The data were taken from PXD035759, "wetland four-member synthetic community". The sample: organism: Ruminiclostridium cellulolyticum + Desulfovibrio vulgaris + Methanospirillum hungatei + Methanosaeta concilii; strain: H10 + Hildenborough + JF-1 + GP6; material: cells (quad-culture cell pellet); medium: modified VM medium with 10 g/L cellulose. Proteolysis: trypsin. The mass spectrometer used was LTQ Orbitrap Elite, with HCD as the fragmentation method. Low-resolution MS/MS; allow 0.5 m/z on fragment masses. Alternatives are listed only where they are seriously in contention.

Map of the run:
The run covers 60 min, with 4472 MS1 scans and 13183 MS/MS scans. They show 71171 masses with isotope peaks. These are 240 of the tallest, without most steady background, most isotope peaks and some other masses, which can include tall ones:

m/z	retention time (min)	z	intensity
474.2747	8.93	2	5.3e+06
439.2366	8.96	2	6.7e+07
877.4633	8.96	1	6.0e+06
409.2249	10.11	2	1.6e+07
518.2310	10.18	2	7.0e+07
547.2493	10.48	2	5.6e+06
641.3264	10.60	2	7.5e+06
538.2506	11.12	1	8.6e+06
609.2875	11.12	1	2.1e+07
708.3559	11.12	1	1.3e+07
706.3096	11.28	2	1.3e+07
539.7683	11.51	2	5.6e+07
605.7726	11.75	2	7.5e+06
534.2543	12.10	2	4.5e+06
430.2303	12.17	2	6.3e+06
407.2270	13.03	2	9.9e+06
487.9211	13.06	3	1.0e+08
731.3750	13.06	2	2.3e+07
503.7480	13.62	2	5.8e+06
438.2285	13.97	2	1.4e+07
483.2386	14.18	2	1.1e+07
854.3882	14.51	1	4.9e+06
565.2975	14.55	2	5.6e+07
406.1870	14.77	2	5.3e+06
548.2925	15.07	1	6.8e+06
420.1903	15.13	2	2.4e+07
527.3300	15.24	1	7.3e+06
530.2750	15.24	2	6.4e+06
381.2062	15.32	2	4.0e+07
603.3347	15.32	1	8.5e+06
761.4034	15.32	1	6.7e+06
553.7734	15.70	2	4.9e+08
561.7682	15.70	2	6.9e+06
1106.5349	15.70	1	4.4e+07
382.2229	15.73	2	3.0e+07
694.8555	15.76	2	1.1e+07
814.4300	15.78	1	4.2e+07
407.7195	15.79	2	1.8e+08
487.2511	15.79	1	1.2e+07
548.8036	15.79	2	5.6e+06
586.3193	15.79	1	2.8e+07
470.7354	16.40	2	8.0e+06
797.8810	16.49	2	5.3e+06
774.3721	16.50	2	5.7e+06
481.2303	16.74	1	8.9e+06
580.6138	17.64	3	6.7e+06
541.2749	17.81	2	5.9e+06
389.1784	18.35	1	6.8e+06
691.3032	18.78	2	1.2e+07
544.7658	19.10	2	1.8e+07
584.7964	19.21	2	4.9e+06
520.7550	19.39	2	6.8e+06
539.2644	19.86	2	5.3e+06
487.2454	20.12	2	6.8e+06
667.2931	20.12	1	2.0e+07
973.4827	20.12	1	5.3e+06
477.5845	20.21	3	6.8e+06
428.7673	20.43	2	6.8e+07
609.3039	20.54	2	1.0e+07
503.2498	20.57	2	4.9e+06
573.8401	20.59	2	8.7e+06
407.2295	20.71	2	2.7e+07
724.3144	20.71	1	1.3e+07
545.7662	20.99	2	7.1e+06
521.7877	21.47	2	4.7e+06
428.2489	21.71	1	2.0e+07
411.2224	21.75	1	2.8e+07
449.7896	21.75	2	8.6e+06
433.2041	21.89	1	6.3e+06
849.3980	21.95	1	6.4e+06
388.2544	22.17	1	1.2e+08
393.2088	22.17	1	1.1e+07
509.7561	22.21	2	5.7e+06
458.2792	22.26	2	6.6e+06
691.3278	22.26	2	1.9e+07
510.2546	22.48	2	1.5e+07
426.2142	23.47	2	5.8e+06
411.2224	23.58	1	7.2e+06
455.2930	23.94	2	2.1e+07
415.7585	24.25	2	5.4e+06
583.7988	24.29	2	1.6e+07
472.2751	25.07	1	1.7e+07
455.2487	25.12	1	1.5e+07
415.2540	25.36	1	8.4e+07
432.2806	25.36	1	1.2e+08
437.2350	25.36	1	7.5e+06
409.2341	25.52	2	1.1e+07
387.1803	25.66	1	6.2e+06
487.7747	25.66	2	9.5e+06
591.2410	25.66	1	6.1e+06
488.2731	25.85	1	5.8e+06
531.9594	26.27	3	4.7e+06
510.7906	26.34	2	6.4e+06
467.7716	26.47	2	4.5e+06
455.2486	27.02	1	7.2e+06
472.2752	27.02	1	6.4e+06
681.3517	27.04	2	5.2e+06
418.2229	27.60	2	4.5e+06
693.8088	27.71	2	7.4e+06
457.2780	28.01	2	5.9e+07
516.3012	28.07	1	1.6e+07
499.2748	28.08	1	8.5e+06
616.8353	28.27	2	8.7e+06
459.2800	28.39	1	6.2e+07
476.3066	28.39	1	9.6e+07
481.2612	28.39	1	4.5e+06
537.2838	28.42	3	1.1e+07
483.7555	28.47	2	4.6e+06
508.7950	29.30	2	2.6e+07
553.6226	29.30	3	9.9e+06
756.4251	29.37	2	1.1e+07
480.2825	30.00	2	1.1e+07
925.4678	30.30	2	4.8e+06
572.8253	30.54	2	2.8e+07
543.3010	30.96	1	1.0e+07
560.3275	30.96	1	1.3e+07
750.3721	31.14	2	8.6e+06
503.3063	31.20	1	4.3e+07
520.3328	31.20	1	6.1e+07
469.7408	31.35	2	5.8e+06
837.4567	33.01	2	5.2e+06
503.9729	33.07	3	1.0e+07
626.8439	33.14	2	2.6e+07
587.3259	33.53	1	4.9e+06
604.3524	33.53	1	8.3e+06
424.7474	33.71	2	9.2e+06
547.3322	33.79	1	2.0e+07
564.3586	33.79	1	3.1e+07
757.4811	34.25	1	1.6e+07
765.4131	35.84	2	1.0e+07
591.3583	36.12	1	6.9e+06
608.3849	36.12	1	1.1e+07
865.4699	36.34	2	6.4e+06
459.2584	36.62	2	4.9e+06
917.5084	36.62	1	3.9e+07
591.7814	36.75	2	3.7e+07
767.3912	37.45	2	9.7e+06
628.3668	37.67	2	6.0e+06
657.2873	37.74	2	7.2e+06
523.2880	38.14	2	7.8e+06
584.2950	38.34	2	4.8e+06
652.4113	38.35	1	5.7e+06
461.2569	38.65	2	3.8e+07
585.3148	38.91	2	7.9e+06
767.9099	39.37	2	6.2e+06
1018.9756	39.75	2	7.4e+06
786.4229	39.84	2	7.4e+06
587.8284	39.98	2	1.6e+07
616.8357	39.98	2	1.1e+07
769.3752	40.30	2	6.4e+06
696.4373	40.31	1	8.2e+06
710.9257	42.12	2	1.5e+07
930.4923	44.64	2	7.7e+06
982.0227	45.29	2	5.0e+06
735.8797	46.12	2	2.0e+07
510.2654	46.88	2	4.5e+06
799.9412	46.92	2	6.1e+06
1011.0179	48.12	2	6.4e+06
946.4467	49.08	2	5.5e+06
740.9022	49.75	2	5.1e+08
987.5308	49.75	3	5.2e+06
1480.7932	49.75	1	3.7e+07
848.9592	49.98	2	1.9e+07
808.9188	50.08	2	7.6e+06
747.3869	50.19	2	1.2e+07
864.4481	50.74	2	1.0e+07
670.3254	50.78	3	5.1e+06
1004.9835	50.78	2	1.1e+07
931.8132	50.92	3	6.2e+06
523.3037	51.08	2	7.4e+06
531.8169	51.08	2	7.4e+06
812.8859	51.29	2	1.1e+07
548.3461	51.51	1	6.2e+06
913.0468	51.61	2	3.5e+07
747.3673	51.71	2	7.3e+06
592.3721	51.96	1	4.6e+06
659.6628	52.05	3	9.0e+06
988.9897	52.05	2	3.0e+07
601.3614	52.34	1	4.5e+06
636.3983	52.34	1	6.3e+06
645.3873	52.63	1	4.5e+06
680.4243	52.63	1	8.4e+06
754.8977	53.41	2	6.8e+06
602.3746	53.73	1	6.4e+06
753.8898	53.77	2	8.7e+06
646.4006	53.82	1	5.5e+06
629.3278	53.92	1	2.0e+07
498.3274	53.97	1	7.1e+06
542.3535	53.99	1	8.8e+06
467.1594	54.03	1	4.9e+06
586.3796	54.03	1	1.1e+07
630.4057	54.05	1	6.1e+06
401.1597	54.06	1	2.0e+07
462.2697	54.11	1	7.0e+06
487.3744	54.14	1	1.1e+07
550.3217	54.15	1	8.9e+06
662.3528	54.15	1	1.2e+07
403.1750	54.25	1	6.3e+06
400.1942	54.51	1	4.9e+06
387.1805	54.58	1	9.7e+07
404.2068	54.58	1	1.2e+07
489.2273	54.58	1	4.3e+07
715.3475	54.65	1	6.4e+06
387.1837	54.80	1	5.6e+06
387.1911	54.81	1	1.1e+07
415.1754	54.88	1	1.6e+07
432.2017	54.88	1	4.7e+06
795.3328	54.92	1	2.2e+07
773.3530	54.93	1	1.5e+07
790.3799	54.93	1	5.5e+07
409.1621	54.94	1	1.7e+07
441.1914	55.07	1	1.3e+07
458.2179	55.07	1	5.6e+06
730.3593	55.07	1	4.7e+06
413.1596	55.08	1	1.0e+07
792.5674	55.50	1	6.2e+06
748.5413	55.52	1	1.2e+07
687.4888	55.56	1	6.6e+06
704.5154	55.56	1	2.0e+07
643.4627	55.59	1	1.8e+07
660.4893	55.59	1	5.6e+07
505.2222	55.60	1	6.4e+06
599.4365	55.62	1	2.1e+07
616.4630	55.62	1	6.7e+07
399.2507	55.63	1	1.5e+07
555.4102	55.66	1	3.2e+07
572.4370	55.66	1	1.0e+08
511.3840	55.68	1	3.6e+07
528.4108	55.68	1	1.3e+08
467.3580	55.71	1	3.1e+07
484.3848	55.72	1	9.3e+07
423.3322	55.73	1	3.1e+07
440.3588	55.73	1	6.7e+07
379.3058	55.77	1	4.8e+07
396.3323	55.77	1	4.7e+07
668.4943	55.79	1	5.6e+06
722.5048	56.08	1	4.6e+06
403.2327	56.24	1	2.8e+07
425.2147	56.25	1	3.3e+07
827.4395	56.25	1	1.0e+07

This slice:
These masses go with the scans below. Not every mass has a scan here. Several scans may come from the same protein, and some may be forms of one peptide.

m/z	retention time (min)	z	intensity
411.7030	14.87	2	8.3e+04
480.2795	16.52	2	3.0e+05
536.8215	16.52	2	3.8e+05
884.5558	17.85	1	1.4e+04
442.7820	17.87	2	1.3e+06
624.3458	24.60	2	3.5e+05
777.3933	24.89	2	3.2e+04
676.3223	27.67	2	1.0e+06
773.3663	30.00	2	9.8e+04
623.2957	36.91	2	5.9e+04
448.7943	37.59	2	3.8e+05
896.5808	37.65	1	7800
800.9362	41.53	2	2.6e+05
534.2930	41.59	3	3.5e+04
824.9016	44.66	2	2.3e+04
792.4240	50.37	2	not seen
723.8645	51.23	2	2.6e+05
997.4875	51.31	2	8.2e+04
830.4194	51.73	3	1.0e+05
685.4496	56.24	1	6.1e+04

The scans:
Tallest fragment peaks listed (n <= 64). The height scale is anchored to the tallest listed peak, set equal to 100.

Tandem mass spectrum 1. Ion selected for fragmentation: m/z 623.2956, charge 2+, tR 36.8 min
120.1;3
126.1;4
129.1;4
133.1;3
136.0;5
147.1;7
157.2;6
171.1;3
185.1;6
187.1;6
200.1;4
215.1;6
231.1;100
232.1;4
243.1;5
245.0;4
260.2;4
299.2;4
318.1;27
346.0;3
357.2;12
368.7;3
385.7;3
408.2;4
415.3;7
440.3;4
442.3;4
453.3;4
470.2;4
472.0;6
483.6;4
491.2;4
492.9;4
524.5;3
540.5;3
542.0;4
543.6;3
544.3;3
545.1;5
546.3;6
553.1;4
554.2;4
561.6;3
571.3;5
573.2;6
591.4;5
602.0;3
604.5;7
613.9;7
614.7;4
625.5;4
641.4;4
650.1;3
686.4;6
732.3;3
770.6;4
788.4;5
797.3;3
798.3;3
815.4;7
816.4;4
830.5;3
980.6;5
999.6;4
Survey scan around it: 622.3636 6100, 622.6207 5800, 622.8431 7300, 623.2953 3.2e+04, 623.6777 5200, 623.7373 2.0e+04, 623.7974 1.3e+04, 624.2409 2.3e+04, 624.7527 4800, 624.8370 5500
Leading candidate: LENITDEISPD [0.99]
Assignments:
  231.1 y2
  318.1 y3
  243.1 b2
  357.2 b3
  470.2 b4
  571.3 b5
  686.4 b6
  815.4 b7
  215.1 a2
  442.3 a4
  816.4 b7 iso1

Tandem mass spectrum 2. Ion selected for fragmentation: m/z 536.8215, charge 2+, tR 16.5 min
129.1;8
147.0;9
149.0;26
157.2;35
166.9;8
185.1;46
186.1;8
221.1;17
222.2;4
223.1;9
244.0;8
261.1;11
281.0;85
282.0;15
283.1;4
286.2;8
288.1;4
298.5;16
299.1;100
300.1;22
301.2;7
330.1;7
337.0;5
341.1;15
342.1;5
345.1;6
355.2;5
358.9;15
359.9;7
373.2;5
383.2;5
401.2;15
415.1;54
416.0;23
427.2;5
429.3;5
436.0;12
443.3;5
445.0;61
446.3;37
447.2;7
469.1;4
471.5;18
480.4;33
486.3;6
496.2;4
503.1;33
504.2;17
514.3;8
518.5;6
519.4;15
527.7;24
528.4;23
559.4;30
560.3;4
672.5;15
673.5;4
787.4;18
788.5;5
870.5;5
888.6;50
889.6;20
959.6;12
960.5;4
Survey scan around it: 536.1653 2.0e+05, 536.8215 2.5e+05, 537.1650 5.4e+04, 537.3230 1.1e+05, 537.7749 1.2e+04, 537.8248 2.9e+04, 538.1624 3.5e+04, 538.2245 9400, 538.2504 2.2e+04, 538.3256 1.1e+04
Leading candidate: LATDLIGKNK [0.99]
Assignments:
  147.0 y1
  261.1 y2
  446.3 y4
  559.4 y5
  672.5 y6
  787.4 y7
  888.6 y8
  445.0 y8²⁺
  959.6 y9
  480.4 y9²⁺
  185.1 b2
  286.2 b3
  401.2 b4
  514.3 b5
  129.1 y1-H2O
  244.0 y2-NH3
  429.3 y4-NH3
  870.5 y8-H2O
  471.5 y9-H2O²⁺
  383.2 b4-H2O
  496.2 b5-H2O
  157.2 a2
  373.2 a4
  486.3 a5
  527.7 parent-H2O²⁺
  447.2 y4 iso1
  560.3 y5 iso1
  673.5 y6 iso1
  788.5 y7 iso1
  889.6 y8 iso1
  960.5 y9 iso1

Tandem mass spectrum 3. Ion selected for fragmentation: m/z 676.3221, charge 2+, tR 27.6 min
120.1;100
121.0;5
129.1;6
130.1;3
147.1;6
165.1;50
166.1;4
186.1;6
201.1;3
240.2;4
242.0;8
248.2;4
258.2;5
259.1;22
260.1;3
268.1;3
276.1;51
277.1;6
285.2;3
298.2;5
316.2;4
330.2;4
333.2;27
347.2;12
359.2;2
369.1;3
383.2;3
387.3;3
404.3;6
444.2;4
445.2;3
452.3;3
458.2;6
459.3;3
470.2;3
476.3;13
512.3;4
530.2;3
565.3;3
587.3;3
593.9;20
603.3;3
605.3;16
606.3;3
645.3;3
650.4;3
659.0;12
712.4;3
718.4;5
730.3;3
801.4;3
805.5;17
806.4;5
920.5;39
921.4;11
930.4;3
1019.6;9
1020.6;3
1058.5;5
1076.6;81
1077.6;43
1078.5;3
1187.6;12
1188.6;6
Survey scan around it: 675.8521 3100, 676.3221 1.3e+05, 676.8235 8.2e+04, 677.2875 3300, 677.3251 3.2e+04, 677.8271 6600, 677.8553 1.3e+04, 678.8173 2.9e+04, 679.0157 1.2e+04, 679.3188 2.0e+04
Leading candidate: FQGVDSIEEAEK [0.99]
Assignments:
  147.1 y1
  347.2 y3
  476.3 y4
  605.3 y5
  718.4 y6
  805.5 y7
  920.5 y8
  1019.6 y9
  1076.6 y10
  333.2 b3
  129.1 y1-H2O
  330.2 y3-NH3
  458.2 y4-H2O
  587.3 y5-H2O
  593.9 y11-H2O²⁺
  316.2 b3-NH3
  530.2 b5-NH3
  730.3 b7-NH3
  248.2 a2
  404.3 a4
  259.1 b2-NH3 or y2-NH3
  276.1 b2 or y2
  1187.6 b11-H2O or y11-NH3
  806.4 y7 iso1
  921.4 y8 iso1
  1020.6 y9 iso1
  1077.6 y10 iso1

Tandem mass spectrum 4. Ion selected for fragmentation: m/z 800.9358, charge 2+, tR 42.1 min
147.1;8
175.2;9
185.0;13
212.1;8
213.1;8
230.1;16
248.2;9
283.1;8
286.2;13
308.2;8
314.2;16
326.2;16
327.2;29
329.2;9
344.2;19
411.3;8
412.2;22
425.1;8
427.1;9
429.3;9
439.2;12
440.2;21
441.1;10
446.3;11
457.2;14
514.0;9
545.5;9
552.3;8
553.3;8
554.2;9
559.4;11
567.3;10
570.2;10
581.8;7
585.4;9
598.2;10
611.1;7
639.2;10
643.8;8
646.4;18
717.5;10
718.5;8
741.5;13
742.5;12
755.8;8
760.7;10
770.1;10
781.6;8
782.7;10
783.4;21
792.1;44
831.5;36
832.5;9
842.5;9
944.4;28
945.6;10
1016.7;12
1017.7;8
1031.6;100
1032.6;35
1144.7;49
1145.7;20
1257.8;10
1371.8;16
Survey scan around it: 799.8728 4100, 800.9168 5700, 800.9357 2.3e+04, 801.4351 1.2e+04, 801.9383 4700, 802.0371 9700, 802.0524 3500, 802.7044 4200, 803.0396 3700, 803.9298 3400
Leading candidate: QTNLLSLNASIEAAR [0.99]
Assignments:
  175.2 y1
  446.3 y4
  559.4 y5
  646.4 y6
  717.5 y7
  831.5 y8
  944.4 y9
  1031.6 y10
  1144.7 y11
  1257.8 y12
  1371.8 y13
  230.1 b2
  344.2 b3
  457.2 b4
  570.2 b5
  212.1 b2-H2O
  213.1 b2-NH3
  326.2 b3-H2O
  327.2 b3-NH3
  439.2 b4-H2O
  440.2 b4-NH3
  552.3 b5-H2O
  553.3 b5-NH3
  429.3 a4 or y4-NH3
  792.1 parent-H2O²⁺
  832.5 y8 iso1
  945.6 y9 iso1
  1032.6 y10 iso1
  1145.7 y11 iso1

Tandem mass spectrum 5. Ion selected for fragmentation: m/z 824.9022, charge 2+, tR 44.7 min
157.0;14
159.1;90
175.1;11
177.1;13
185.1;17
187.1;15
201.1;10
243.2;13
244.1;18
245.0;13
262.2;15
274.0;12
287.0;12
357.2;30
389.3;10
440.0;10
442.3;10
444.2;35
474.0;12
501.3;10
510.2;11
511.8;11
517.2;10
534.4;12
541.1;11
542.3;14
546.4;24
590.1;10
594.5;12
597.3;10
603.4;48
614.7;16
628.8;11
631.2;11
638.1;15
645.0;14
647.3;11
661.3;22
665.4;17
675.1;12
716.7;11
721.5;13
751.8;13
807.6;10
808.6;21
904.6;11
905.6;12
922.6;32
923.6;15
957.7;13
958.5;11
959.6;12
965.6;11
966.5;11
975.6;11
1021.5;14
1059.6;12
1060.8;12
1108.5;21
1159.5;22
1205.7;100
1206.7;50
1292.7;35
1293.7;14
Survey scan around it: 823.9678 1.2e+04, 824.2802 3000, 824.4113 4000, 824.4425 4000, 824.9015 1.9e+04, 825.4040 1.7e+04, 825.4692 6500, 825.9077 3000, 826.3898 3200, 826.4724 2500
Leading candidate: LGWSPSVNFDNGLDK [0.99]
Assignments:
  262.2 y2
  546.4 y5
  661.3 y6
  808.6 y7
  922.6 y8
  1021.5 y9
  1108.5 y10
  1205.7 y11
  603.4 y11²⁺
  1292.7 y12
  357.2 b3
  444.2 b4
  159.1 immonium W
  923.6 y8 iso1
  1206.7 y11 iso1
  1293.7 y12 iso1

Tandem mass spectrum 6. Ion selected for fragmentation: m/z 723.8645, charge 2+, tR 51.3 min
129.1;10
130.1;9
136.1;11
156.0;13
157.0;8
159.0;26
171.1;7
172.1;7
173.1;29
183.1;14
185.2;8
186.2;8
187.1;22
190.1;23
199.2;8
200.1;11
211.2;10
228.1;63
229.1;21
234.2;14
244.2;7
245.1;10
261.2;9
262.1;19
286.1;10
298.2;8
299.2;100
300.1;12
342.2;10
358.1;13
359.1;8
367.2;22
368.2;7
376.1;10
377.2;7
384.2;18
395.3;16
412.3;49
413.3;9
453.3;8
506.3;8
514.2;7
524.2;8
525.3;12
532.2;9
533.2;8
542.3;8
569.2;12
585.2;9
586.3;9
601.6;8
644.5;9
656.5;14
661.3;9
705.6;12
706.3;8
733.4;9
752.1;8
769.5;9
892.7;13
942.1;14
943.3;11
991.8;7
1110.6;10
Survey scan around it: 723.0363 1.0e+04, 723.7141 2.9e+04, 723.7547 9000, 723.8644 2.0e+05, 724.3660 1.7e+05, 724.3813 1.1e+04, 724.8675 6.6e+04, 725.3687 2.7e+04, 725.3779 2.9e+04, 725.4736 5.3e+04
Leading candidate: LNALIDELNNFNG [0.99]
Assignments:
  190.1 y2
  228.1 b2
  299.2 b3
  412.3 b4
  525.3 b5
  769.5 b7
  1110.6 b10
  173.1 y2-NH3
  661.3 y6-NH3
  211.2 b2-NH3
  395.3 b4-NH3
  200.1 a2
  384.2 a4
  413.3 b4 iso1

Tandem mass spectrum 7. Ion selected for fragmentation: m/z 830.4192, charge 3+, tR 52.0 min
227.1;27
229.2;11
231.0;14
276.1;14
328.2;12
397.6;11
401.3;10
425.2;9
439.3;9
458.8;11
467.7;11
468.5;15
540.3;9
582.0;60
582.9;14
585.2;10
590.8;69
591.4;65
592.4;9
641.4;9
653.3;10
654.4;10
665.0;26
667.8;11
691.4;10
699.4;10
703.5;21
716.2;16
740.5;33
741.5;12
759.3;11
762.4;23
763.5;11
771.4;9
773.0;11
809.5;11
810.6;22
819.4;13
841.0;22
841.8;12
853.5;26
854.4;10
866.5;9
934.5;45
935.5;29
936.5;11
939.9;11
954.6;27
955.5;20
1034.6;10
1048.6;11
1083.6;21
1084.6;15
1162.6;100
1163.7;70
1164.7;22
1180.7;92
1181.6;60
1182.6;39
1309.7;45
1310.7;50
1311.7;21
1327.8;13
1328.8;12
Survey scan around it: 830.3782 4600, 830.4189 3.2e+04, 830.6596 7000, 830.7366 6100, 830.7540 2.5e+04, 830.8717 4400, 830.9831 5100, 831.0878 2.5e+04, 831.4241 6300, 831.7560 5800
Leading candidate: YLRDTLGDIDFPETLSLTYEK [0.99]
Assignments:
  276.1 y2
  439.3 y3
  540.3 y4
  653.3 y5
  740.5 y6
  853.5 y7
  954.6 y8
  1083.6 y9
  1180.7 y10
  590.8 y10²⁺
  1327.8 y11
  762.4 b6
  934.5 b8
  467.7 b8²⁺
  1162.6 b10
  582.0 b10²⁺
  1309.7 b11
  1310.7 y11-NH3
  866.5 b15-H2O²⁺
  741.5 y6 iso1
  763.5 b6 iso1
  854.4 y7 iso1
  935.5 b8 iso1
  955.5 y8 iso1
  1084.6 y9 iso1
  1181.6 y10 iso1
  1311.7 y11-NH3 iso1
  1328.8 y11 iso1

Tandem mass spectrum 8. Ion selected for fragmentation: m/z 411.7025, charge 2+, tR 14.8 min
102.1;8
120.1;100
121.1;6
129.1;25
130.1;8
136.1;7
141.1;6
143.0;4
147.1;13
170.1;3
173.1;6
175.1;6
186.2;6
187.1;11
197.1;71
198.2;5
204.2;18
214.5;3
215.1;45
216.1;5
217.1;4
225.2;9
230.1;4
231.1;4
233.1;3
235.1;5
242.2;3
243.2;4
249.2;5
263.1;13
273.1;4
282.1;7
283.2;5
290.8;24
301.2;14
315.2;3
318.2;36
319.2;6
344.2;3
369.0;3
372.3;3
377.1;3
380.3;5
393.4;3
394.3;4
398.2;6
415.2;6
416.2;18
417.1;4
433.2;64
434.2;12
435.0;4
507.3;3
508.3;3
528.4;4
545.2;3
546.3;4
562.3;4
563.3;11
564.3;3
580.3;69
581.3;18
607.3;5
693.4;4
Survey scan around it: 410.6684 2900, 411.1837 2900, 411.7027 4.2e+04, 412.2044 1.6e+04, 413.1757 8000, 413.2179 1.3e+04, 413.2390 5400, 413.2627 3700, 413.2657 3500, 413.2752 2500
Leading candidate: ELFDNGK [0.98]
Assignments:
  147.1 y1
  204.2 y2
  318.2 y3
  433.2 y4
  580.3 y5
  290.8 y5²⁺
  693.4 y6
  243.2 b2
  129.1 y1-H2O
  186.2 y2-H2O
  187.1 y2-NH3
  301.2 y3-NH3
  415.2 y4-H2O
  416.2 y4-NH3
  562.3 y5-H2O
  563.3 y5-NH3
  225.2 b2-H2O
  372.3 b3-H2O
  102.1 a1
  215.1 a2
  120.1 immonium F
  417.1 y4-NH3 iso1
  434.2 y4 iso1
  564.3 y5-NH3 iso1
  581.3 y5 iso1

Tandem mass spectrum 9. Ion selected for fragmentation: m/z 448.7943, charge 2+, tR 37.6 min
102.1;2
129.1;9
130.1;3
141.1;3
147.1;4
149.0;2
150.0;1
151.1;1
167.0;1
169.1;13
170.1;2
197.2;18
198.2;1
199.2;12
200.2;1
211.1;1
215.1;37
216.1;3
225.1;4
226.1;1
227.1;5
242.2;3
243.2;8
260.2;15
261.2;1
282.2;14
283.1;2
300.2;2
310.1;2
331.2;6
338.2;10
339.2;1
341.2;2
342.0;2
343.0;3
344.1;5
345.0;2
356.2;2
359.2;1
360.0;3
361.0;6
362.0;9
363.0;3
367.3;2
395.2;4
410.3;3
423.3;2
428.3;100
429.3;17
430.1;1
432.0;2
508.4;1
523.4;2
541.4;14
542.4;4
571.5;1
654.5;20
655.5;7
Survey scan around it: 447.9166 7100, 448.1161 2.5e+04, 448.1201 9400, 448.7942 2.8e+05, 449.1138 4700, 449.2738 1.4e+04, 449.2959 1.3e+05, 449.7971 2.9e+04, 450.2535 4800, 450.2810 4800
Leading candidate: EILIPALK [0.99]
Assignments:
  147.1 y1
  260.2 y2
  331.2 y3
  428.3 y4
  541.4 y5
  654.5 y6
  129.1 y1-H2O
  242.2 y2-H2O
  410.3 y4-H2O
  225.1 b2-H2O
  338.2 b3-H2O
  215.1 a2
  429.3 y4 iso1
  542.4 y5 iso1
  655.5 y6 iso1

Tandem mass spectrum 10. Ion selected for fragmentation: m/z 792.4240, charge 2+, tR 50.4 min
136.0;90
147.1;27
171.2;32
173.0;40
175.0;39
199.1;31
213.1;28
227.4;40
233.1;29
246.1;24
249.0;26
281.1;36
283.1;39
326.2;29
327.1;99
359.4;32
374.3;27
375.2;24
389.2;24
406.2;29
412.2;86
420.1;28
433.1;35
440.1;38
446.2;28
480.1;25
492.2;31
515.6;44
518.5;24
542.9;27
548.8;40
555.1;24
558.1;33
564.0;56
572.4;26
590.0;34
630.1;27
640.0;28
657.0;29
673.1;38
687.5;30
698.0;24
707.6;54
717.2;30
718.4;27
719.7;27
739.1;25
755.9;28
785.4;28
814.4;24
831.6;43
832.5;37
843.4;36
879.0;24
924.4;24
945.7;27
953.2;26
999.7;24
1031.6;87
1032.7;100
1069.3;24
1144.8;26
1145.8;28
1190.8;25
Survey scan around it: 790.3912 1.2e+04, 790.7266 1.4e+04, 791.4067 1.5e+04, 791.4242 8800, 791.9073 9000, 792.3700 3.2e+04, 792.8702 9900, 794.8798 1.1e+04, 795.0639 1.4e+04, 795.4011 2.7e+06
Relative to scan 4, the neutral mass is about 17.02 Da lighter. The peaks in common include that scan's y1, y4, y7, y8, y10 and y11. Moved by the same mass: that scan's b2 to 213.1, b3 to 327.1, b4 to 440.1.
Leading candidate: (-17.03)-QTNLLSLNASIEAAR [0.99]
Assignments:
  175.0 y1
  246.1 y2
  446.2 y4
  717.2 y7
  359.4 y7²⁺
  831.6 y8
  1031.6 y10
  1144.8 y11
  213.1 b2
  327.1 b3
  440.1 b4
  814.4 y8-NH3

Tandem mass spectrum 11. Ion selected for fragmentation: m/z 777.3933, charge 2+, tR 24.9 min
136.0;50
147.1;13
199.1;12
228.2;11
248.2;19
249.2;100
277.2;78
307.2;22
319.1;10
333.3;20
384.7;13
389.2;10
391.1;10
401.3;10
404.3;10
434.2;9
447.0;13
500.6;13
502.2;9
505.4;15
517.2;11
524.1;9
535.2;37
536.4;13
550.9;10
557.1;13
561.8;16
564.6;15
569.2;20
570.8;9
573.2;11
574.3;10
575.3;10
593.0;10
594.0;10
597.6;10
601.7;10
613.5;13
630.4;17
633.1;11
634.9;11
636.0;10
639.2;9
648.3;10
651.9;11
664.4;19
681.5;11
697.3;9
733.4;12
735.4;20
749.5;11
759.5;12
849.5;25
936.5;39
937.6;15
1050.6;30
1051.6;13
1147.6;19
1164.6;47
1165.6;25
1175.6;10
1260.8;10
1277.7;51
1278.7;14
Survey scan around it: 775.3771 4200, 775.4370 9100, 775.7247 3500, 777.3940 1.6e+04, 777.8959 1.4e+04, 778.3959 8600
Leading candidate: IYINNSNSITDATK [0.99]
Assignments:
  147.1 y1
  248.2 y2
  319.1 y3
  434.2 y4
  535.2 y5
  648.3 y6
  735.4 y7
  849.5 y8
  936.5 y9
  1050.6 y10
  1164.6 y11
  1277.7 y12
  277.2 b2
  1147.6 y11-NH3
  249.2 a2
  630.4 y6-H2O or y12-H2O²⁺
  136.0 immonium Y
  536.4 y5 iso1
  937.6 y9 iso1
  1051.6 y10 iso1
  1165.6 y11 iso1
  1278.7 y12 iso1

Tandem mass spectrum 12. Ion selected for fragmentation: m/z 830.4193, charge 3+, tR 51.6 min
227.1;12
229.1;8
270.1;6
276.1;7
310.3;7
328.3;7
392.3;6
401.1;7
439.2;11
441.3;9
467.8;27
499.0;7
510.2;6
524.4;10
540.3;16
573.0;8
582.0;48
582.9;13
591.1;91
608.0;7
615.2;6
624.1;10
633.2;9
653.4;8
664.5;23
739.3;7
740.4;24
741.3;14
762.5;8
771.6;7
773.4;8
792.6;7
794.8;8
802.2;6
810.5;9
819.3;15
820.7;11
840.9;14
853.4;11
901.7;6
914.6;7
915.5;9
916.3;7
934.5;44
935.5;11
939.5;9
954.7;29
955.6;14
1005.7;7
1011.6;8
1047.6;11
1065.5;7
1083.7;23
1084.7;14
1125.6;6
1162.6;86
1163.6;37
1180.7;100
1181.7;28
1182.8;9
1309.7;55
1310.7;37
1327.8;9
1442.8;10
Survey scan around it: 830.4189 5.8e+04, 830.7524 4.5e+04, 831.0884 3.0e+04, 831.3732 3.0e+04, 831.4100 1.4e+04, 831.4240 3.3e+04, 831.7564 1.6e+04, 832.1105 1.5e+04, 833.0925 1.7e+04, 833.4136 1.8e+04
Same precursor as scan 7 and at about the same time. Shared peaks include that scan's y5, y6, y7, y8, y9, y10, y10²⁺ and y11.
Leading candidate: YLRDTLGDIDFPETLSLTYEK [0.99]
Assignments:
  276.1 y2
  439.2 y3
  540.3 y4
  653.4 y5
  740.4 y6
  853.4 y7
  954.7 y8
  1083.7 y9
  1180.7 y10
  591.1 y10²⁺
  1327.8 y11
  664.5 y11²⁺
  1442.8 y12
  762.5 b6
  934.5 b8
  467.8 b8²⁺
  1047.6 b9
  524.4 b9²⁺
  1162.6 b10
  582.0 b10²⁺
  1309.7 b11
  573.0 b10-H2O²⁺
  819.3 b7 or b14²⁺
  741.3 y6 iso1
  935.5 b8 iso1
  955.6 y8 iso1
  1084.7 y9 iso1
  1181.7 y10 iso1
  1310.7 b11 iso1

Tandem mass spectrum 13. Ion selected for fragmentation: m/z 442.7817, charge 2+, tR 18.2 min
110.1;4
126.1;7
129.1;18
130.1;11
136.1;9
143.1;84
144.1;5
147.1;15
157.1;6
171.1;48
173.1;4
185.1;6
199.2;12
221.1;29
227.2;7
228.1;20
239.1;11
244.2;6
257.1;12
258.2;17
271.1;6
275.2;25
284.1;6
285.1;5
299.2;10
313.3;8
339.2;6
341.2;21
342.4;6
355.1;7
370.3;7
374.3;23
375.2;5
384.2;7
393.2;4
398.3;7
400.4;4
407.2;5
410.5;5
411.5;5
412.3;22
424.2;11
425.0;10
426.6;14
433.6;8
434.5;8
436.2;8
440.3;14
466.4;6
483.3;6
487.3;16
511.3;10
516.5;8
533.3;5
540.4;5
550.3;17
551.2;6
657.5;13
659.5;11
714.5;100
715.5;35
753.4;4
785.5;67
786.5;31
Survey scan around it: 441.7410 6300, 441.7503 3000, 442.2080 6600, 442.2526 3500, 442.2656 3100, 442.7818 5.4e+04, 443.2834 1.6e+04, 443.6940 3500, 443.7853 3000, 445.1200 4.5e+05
Leading candidate: VAGGLLVQK [0.99]
Assignments:
  147.1 y1
  275.2 y2
  374.3 y3
  487.3 y4
  244.2 y4²⁺
  657.5 y6
  714.5 y7
  785.5 y8
  393.2 y8²⁺
  171.1 b2
  228.1 b3
  398.3 b5
  511.3 b6
  129.1 y1-H2O
  258.2 y2-NH3
  143.1 a2
  370.3 a5
  483.3 a6
  257.1 y2-H2O or a4
  433.6 parent-H2O²⁺
  375.2 y3 iso1
  715.5 y7 iso1
  786.5 y8 iso1

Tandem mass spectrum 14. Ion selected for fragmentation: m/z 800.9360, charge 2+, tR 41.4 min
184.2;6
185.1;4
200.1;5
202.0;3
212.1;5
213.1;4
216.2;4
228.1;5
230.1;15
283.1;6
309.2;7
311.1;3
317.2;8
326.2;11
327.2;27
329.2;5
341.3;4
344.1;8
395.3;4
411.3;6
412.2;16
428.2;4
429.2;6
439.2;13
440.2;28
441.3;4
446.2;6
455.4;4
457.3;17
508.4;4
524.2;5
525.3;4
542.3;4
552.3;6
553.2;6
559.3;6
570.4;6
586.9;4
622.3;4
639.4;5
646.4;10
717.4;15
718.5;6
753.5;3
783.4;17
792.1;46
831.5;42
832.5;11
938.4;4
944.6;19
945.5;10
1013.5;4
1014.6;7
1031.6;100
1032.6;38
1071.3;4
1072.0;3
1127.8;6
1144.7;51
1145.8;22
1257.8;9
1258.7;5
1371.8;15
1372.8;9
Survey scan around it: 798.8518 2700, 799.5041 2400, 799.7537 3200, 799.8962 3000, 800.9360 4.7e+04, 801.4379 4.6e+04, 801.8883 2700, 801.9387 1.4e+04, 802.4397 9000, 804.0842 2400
The same precursor as scan 4. Shared peaks include that scan's y6, y7, y8, y9, y10, y11, y12 and y13.
Leading candidate: QTNLLSLNASIEAAR [0.99]
Assignments:
  317.2 y3
  446.2 y4
  559.3 y5
  646.4 y6
  717.4 y7
  831.5 y8
  944.6 y9
  1031.6 y10
  1144.7 y11
  1257.8 y12
  1371.8 y13
  230.1 b2
  344.1 b3
  457.3 b4
  570.4 b5
  228.1 y2-H2O
  428.2 y4-H2O
  1013.5 y10-H2O
  212.1 b2-H2O
  326.2 b3-H2O
  327.2 b3-NH3
  439.2 b4-H2O
  440.2 b4-NH3
  552.3 b5-H2O
  553.2 b5-NH3
  639.4 b6-H2O
  753.5 b7-NH3
  792.1 parent-H2O²⁺
  441.3 b4-NH3 iso1
  718.5 y7 iso1
  832.5 y8 iso1
  945.5 y9 iso1
  1032.6 y10 iso1
  1145.8 y11 iso1
  1258.7 y12 iso1
  1372.8 y13 iso1

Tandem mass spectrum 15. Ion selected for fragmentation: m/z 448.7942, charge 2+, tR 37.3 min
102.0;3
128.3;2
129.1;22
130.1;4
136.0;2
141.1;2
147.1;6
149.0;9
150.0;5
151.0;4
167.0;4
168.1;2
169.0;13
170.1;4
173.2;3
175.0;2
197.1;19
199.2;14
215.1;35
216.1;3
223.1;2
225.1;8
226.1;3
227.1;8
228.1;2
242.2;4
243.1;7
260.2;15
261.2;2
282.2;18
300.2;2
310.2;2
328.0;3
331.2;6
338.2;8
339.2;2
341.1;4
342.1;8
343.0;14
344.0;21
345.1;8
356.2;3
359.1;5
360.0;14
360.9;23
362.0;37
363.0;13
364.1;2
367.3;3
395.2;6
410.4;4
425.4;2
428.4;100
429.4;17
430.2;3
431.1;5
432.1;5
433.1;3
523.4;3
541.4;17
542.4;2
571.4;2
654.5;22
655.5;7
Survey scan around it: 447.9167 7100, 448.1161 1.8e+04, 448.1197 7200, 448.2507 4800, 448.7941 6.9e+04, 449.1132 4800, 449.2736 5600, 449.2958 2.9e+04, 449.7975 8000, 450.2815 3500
The same precursor as scan 9 and at about the same time. Recurring here: that scan's y1, y2, y3, y4, y5 and y6.
Leading candidate: EILIPALK [0.99]
Assignments:
  147.1 y1
  260.2 y2
  331.2 y3
  428.4 y4
  541.4 y5
  654.5 y6
  356.2 b3
  129.1 y1-H2O
  242.2 y2-H2O
  225.1 b2-H2O
  338.2 b3-H2O
  102.0 a1
  215.1 a2
  429.4 y4 iso1
  542.4 y5 iso1
  655.5 y6 iso1

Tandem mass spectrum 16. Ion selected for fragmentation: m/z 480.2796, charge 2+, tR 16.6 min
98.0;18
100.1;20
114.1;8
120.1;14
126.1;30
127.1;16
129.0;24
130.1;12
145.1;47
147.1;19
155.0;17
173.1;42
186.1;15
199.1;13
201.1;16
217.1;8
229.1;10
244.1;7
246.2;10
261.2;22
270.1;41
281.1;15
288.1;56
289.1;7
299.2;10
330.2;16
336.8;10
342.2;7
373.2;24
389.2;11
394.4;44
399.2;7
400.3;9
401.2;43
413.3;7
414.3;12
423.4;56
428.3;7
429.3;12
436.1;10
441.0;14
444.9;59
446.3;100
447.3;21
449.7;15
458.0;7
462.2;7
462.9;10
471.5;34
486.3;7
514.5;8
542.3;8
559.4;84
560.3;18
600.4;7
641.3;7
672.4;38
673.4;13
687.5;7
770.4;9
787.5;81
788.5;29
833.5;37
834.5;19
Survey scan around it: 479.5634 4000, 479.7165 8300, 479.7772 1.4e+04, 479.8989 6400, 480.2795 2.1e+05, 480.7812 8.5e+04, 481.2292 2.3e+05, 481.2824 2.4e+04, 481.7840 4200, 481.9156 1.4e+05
Relative to scan 2, this peptide measures about 113.08 Da lighter. The two peak together, so the shorter may have broken off the longer in the ion source. Shared peaks include that scan's y1, y2, y4, y5, y6, y7 and y8²⁺. Shifted by that mass: scan 2's b3 to 173.1 (b2 here), b4 to 288.1 (b3 here), b5 to 401.2 (b4 here).
Leading candidate: ATDLIGKNK [0.99]
Assignments:
  147.1 y1
  261.2 y2
  389.2 y3
  446.3 y4
  559.4 y5
  672.4 y6
  336.8 y6²⁺
  787.5 y7
  394.4 y7²⁺
  444.9 y8²⁺
  173.1 b2
  288.1 b3
  401.2 b4
  514.5 b5
  129.0 y1-H2O
  244.1 y2-NH3
  428.3 y4-H2O
  429.3 y4-NH3
  542.3 y5-NH3
  770.4 y7-NH3
  155.0 b2-H2O
  270.1 b3-H2O
  145.1 a2
  373.2 a4
  486.3 a5
  471.5 parent-H2O²⁺
  447.3 y4 iso1
  560.3 y5 iso1
  673.4 y6 iso1
  788.5 y7 iso1

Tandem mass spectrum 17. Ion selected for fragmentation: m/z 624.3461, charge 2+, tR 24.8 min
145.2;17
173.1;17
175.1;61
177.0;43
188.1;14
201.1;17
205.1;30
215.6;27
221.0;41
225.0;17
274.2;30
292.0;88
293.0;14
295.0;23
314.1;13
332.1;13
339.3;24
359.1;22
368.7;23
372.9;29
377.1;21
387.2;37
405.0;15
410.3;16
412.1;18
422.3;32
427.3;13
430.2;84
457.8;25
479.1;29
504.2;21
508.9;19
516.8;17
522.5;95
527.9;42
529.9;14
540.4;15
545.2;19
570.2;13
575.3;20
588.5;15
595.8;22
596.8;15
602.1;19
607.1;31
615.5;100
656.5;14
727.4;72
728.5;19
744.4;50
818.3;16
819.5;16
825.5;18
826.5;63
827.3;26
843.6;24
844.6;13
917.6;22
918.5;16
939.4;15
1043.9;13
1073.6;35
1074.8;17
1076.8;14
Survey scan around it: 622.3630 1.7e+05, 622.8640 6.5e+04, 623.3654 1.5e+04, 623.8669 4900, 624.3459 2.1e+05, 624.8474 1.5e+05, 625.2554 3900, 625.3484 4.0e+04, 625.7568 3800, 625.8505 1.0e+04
Leading candidate: GFSIVAQDVRR [0.99]
Assignments:
  175.1 y1
  430.2 y3
  545.2 y4
  744.4 y6
  372.9 y6²⁺
  843.6 y7
  422.3 y7²⁺
  479.1 y8²⁺
  522.5 y9²⁺
  595.8 y10²⁺
  205.1 b2
  292.0 b3
  504.2 b5
  575.3 b6
  818.3 b8
  917.6 b9
  1073.6 b10
  727.4 y6-NH3
  825.5 y7-H2O
  826.5 y7-NH3
  274.2 b3-H2O
  387.2 b4-H2O
  177.0 a2
  377.1 a4
  615.5 parent-H2O²⁺
  728.5 y6-NH3 iso1
  844.6 y7 iso1
  918.5 b9 iso1
  1074.8 b10 iso1

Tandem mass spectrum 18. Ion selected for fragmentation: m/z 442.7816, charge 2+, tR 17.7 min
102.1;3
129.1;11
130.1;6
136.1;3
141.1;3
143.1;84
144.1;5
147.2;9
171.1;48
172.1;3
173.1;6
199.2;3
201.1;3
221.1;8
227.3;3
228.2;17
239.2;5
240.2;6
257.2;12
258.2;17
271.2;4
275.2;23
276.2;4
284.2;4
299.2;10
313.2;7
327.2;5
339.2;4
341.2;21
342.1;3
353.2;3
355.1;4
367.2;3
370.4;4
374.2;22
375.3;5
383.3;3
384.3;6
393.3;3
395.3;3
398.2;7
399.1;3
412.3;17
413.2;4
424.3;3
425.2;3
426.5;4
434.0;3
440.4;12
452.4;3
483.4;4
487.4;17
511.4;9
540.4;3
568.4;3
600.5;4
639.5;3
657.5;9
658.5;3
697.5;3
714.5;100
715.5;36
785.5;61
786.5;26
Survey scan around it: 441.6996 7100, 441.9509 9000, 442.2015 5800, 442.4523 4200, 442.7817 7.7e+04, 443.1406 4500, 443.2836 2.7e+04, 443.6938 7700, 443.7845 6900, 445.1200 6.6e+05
Same precursor as scan 13 and at about the same time. Recurring here: scan 13's y1, y2, y3, y4, y6, y7, y8 and y8²⁺.
Leading candidate: VAGGLLVQK [0.99]
Assignments:
  147.2 y1
  275.2 y2
  374.2 y3
  487.4 y4
  600.5 y5
  657.5 y6
  714.5 y7
  785.5 y8
  393.3 y8²⁺
  171.1 b2
  228.2 b3
  398.2 b5
  511.4 b6
  129.1 y1-H2O
  258.2 y2-NH3
  639.5 y6-H2O
  697.5 y7-NH3
  143.1 a2
  483.4 a6
  257.2 y2-H2O or a4
  375.3 y3 iso1
  658.5 y6 iso1
  715.5 y7 iso1
  786.5 y8 iso1

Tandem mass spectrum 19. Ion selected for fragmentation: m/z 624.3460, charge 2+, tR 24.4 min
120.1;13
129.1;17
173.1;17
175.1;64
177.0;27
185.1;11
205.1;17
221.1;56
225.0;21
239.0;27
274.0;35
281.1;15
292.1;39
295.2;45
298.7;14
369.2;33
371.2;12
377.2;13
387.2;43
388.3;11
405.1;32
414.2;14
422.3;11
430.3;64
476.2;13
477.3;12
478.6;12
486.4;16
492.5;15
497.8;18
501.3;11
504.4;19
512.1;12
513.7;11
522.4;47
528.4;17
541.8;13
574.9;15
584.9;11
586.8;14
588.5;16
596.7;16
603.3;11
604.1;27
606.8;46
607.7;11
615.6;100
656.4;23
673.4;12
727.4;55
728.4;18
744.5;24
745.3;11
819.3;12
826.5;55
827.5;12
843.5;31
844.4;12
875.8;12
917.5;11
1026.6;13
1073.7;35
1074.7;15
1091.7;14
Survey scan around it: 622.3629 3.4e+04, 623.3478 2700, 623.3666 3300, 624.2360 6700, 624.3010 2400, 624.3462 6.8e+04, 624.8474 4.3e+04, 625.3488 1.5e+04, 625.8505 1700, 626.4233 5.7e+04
Same precursor as scan 17 and at about the same time. Recurring here: scan 17's b9, b10, y1, y3, y6, y7, y7²⁺ and y9²⁺.
Leading candidate: GFSIVAQDVRR [0.99]
Assignments:
  175.1 y1
  430.3 y3
  673.4 y5
  744.5 y6
  843.5 y7
  422.3 y7²⁺
  522.4 y9²⁺
  205.1 b2
  292.1 b3
  405.1 b4
  504.4 b5
  917.5 b9
  1073.7 b10
  656.4 y5-NH3
  1026.6 y9-NH3
  274.0 b3-H2O
  387.2 b4-H2O
  486.4 b5-H2O
  177.0 a2
  377.2 a4
  615.6 parent-H2O²⁺
  120.1 immonium F
  388.3 b4-H2O iso1
  844.4 y7 iso1
  1074.7 b10 iso1

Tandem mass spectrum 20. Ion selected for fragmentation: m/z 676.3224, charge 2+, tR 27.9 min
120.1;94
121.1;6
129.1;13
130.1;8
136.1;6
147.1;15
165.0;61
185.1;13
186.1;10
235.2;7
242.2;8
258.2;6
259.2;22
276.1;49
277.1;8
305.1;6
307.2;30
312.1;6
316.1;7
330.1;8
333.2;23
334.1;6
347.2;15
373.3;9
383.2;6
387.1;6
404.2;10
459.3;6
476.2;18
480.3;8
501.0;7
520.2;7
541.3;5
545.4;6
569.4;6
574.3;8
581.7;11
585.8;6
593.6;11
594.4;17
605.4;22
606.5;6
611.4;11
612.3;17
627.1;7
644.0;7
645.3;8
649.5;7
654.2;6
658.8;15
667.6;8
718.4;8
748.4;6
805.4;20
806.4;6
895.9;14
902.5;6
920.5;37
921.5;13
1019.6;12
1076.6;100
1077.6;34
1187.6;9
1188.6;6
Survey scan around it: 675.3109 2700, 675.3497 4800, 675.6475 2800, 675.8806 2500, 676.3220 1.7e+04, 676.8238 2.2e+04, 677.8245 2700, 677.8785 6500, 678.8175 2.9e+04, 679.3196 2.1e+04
The same precursor as scan 3 and at about the same time. Shared peaks include scan 3's y3, y4, y5, y6, y7, y8, y9 and y10.
Leading candidate: FQGVDSIEEAEK [0.99]
Assignments:
  147.1 y1
  347.2 y3
  476.2 y4
  605.4 y5
  718.4 y6
  805.4 y7
  920.5 y8
  1019.6 y9
  1076.6 y10
  333.2 b3
  129.1 y1-H2O
  330.1 y3-NH3
  459.3 y4-NH3
  902.5 y8-H2O
  316.1 b3-NH3
  305.1 a3
  404.2 a4
  259.2 b2-NH3 or y2-NH3
  276.1 y2 or b2
  1187.6 b11-H2O or y11-NH3
  667.6 parent-H2O²⁺
  606.5 y5 iso1
  806.4 y7 iso1
  921.5 y8 iso1
  1077.6 y10 iso1

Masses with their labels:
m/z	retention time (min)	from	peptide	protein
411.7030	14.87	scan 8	ELFDNGK	Methyl-accepting chemotaxis sensory transducer (B8I880)
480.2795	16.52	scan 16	ATDLIGKNK	Methyl-accepting chemotaxis sensory transducer (B8I880)
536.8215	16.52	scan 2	LATDLIGKNK	Methyl-accepting chemotaxis sensory transducer (B8I880)
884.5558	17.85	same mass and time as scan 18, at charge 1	VAGGLLVQK	purH
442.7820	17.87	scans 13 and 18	VAGGLLVQK	purH
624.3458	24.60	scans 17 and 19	GFSIVAQDVRR	Methyl-accepting chemotaxis sensory transducer (B8I880)
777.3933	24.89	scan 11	IYINNSNSITDATK	Methyl-accepting chemotaxis sensory transducer (B8I880)
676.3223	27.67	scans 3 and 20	FQGVDSIEEAEK	rimM
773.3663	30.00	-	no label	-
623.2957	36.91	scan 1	LENITDEISPD	purH
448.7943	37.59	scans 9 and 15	EILIPALK	rimM
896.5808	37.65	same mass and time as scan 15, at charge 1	EILIPALK	rimM
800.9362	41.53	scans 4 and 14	QTNLLSLNASIEAAR	Methyl-accepting chemotaxis sensory transducer (B8I880)
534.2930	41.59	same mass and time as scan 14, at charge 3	QTNLLSLNASIEAAR	Methyl-accepting chemotaxis sensory transducer (B8I880)
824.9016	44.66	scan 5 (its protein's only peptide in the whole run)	LGWSPSVNFDNGLDK	dTDP-glucose 4,6-dehydratase (B8HZV0) (rests on one peptide)
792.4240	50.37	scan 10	(-17.03)-QTNLLSLNASIEAAR	Methyl-accepting chemotaxis sensory transducer (B8I880)
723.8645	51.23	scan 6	LNALIDELNNFNG	Methyl-accepting chemotaxis sensory transducer (B8I880)
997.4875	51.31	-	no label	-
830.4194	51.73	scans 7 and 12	YLRDTLGDIDFPETLSLTYEK	purH
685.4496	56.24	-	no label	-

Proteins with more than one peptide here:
- Scans 1, 7, 12, 13 and 18: 3 peptides of Bifunctional purine biosynthesis protein PurH (purH, B8I490). These scans cover residues 189-209, 353-363 and 370-378 of its 514 residues.
- Scans 2, 4, 6, 8, 10, 11, 14, 16, 17 and 19: 7 peptides of Methyl-accepting chemotaxis sensory transducer (Ccel_2886, B8I880). These scans cover residues 246-252, 303-312, 327-341, 348-358, 393-406 and 482-494 of its 494 residues.
- Scans 3, 9, 15 and 20: 2 peptides of Ribosome maturation factor RimM (rimM, B8I7T4). These scans cover residues 65-76 and 139-146 of its 169 residues.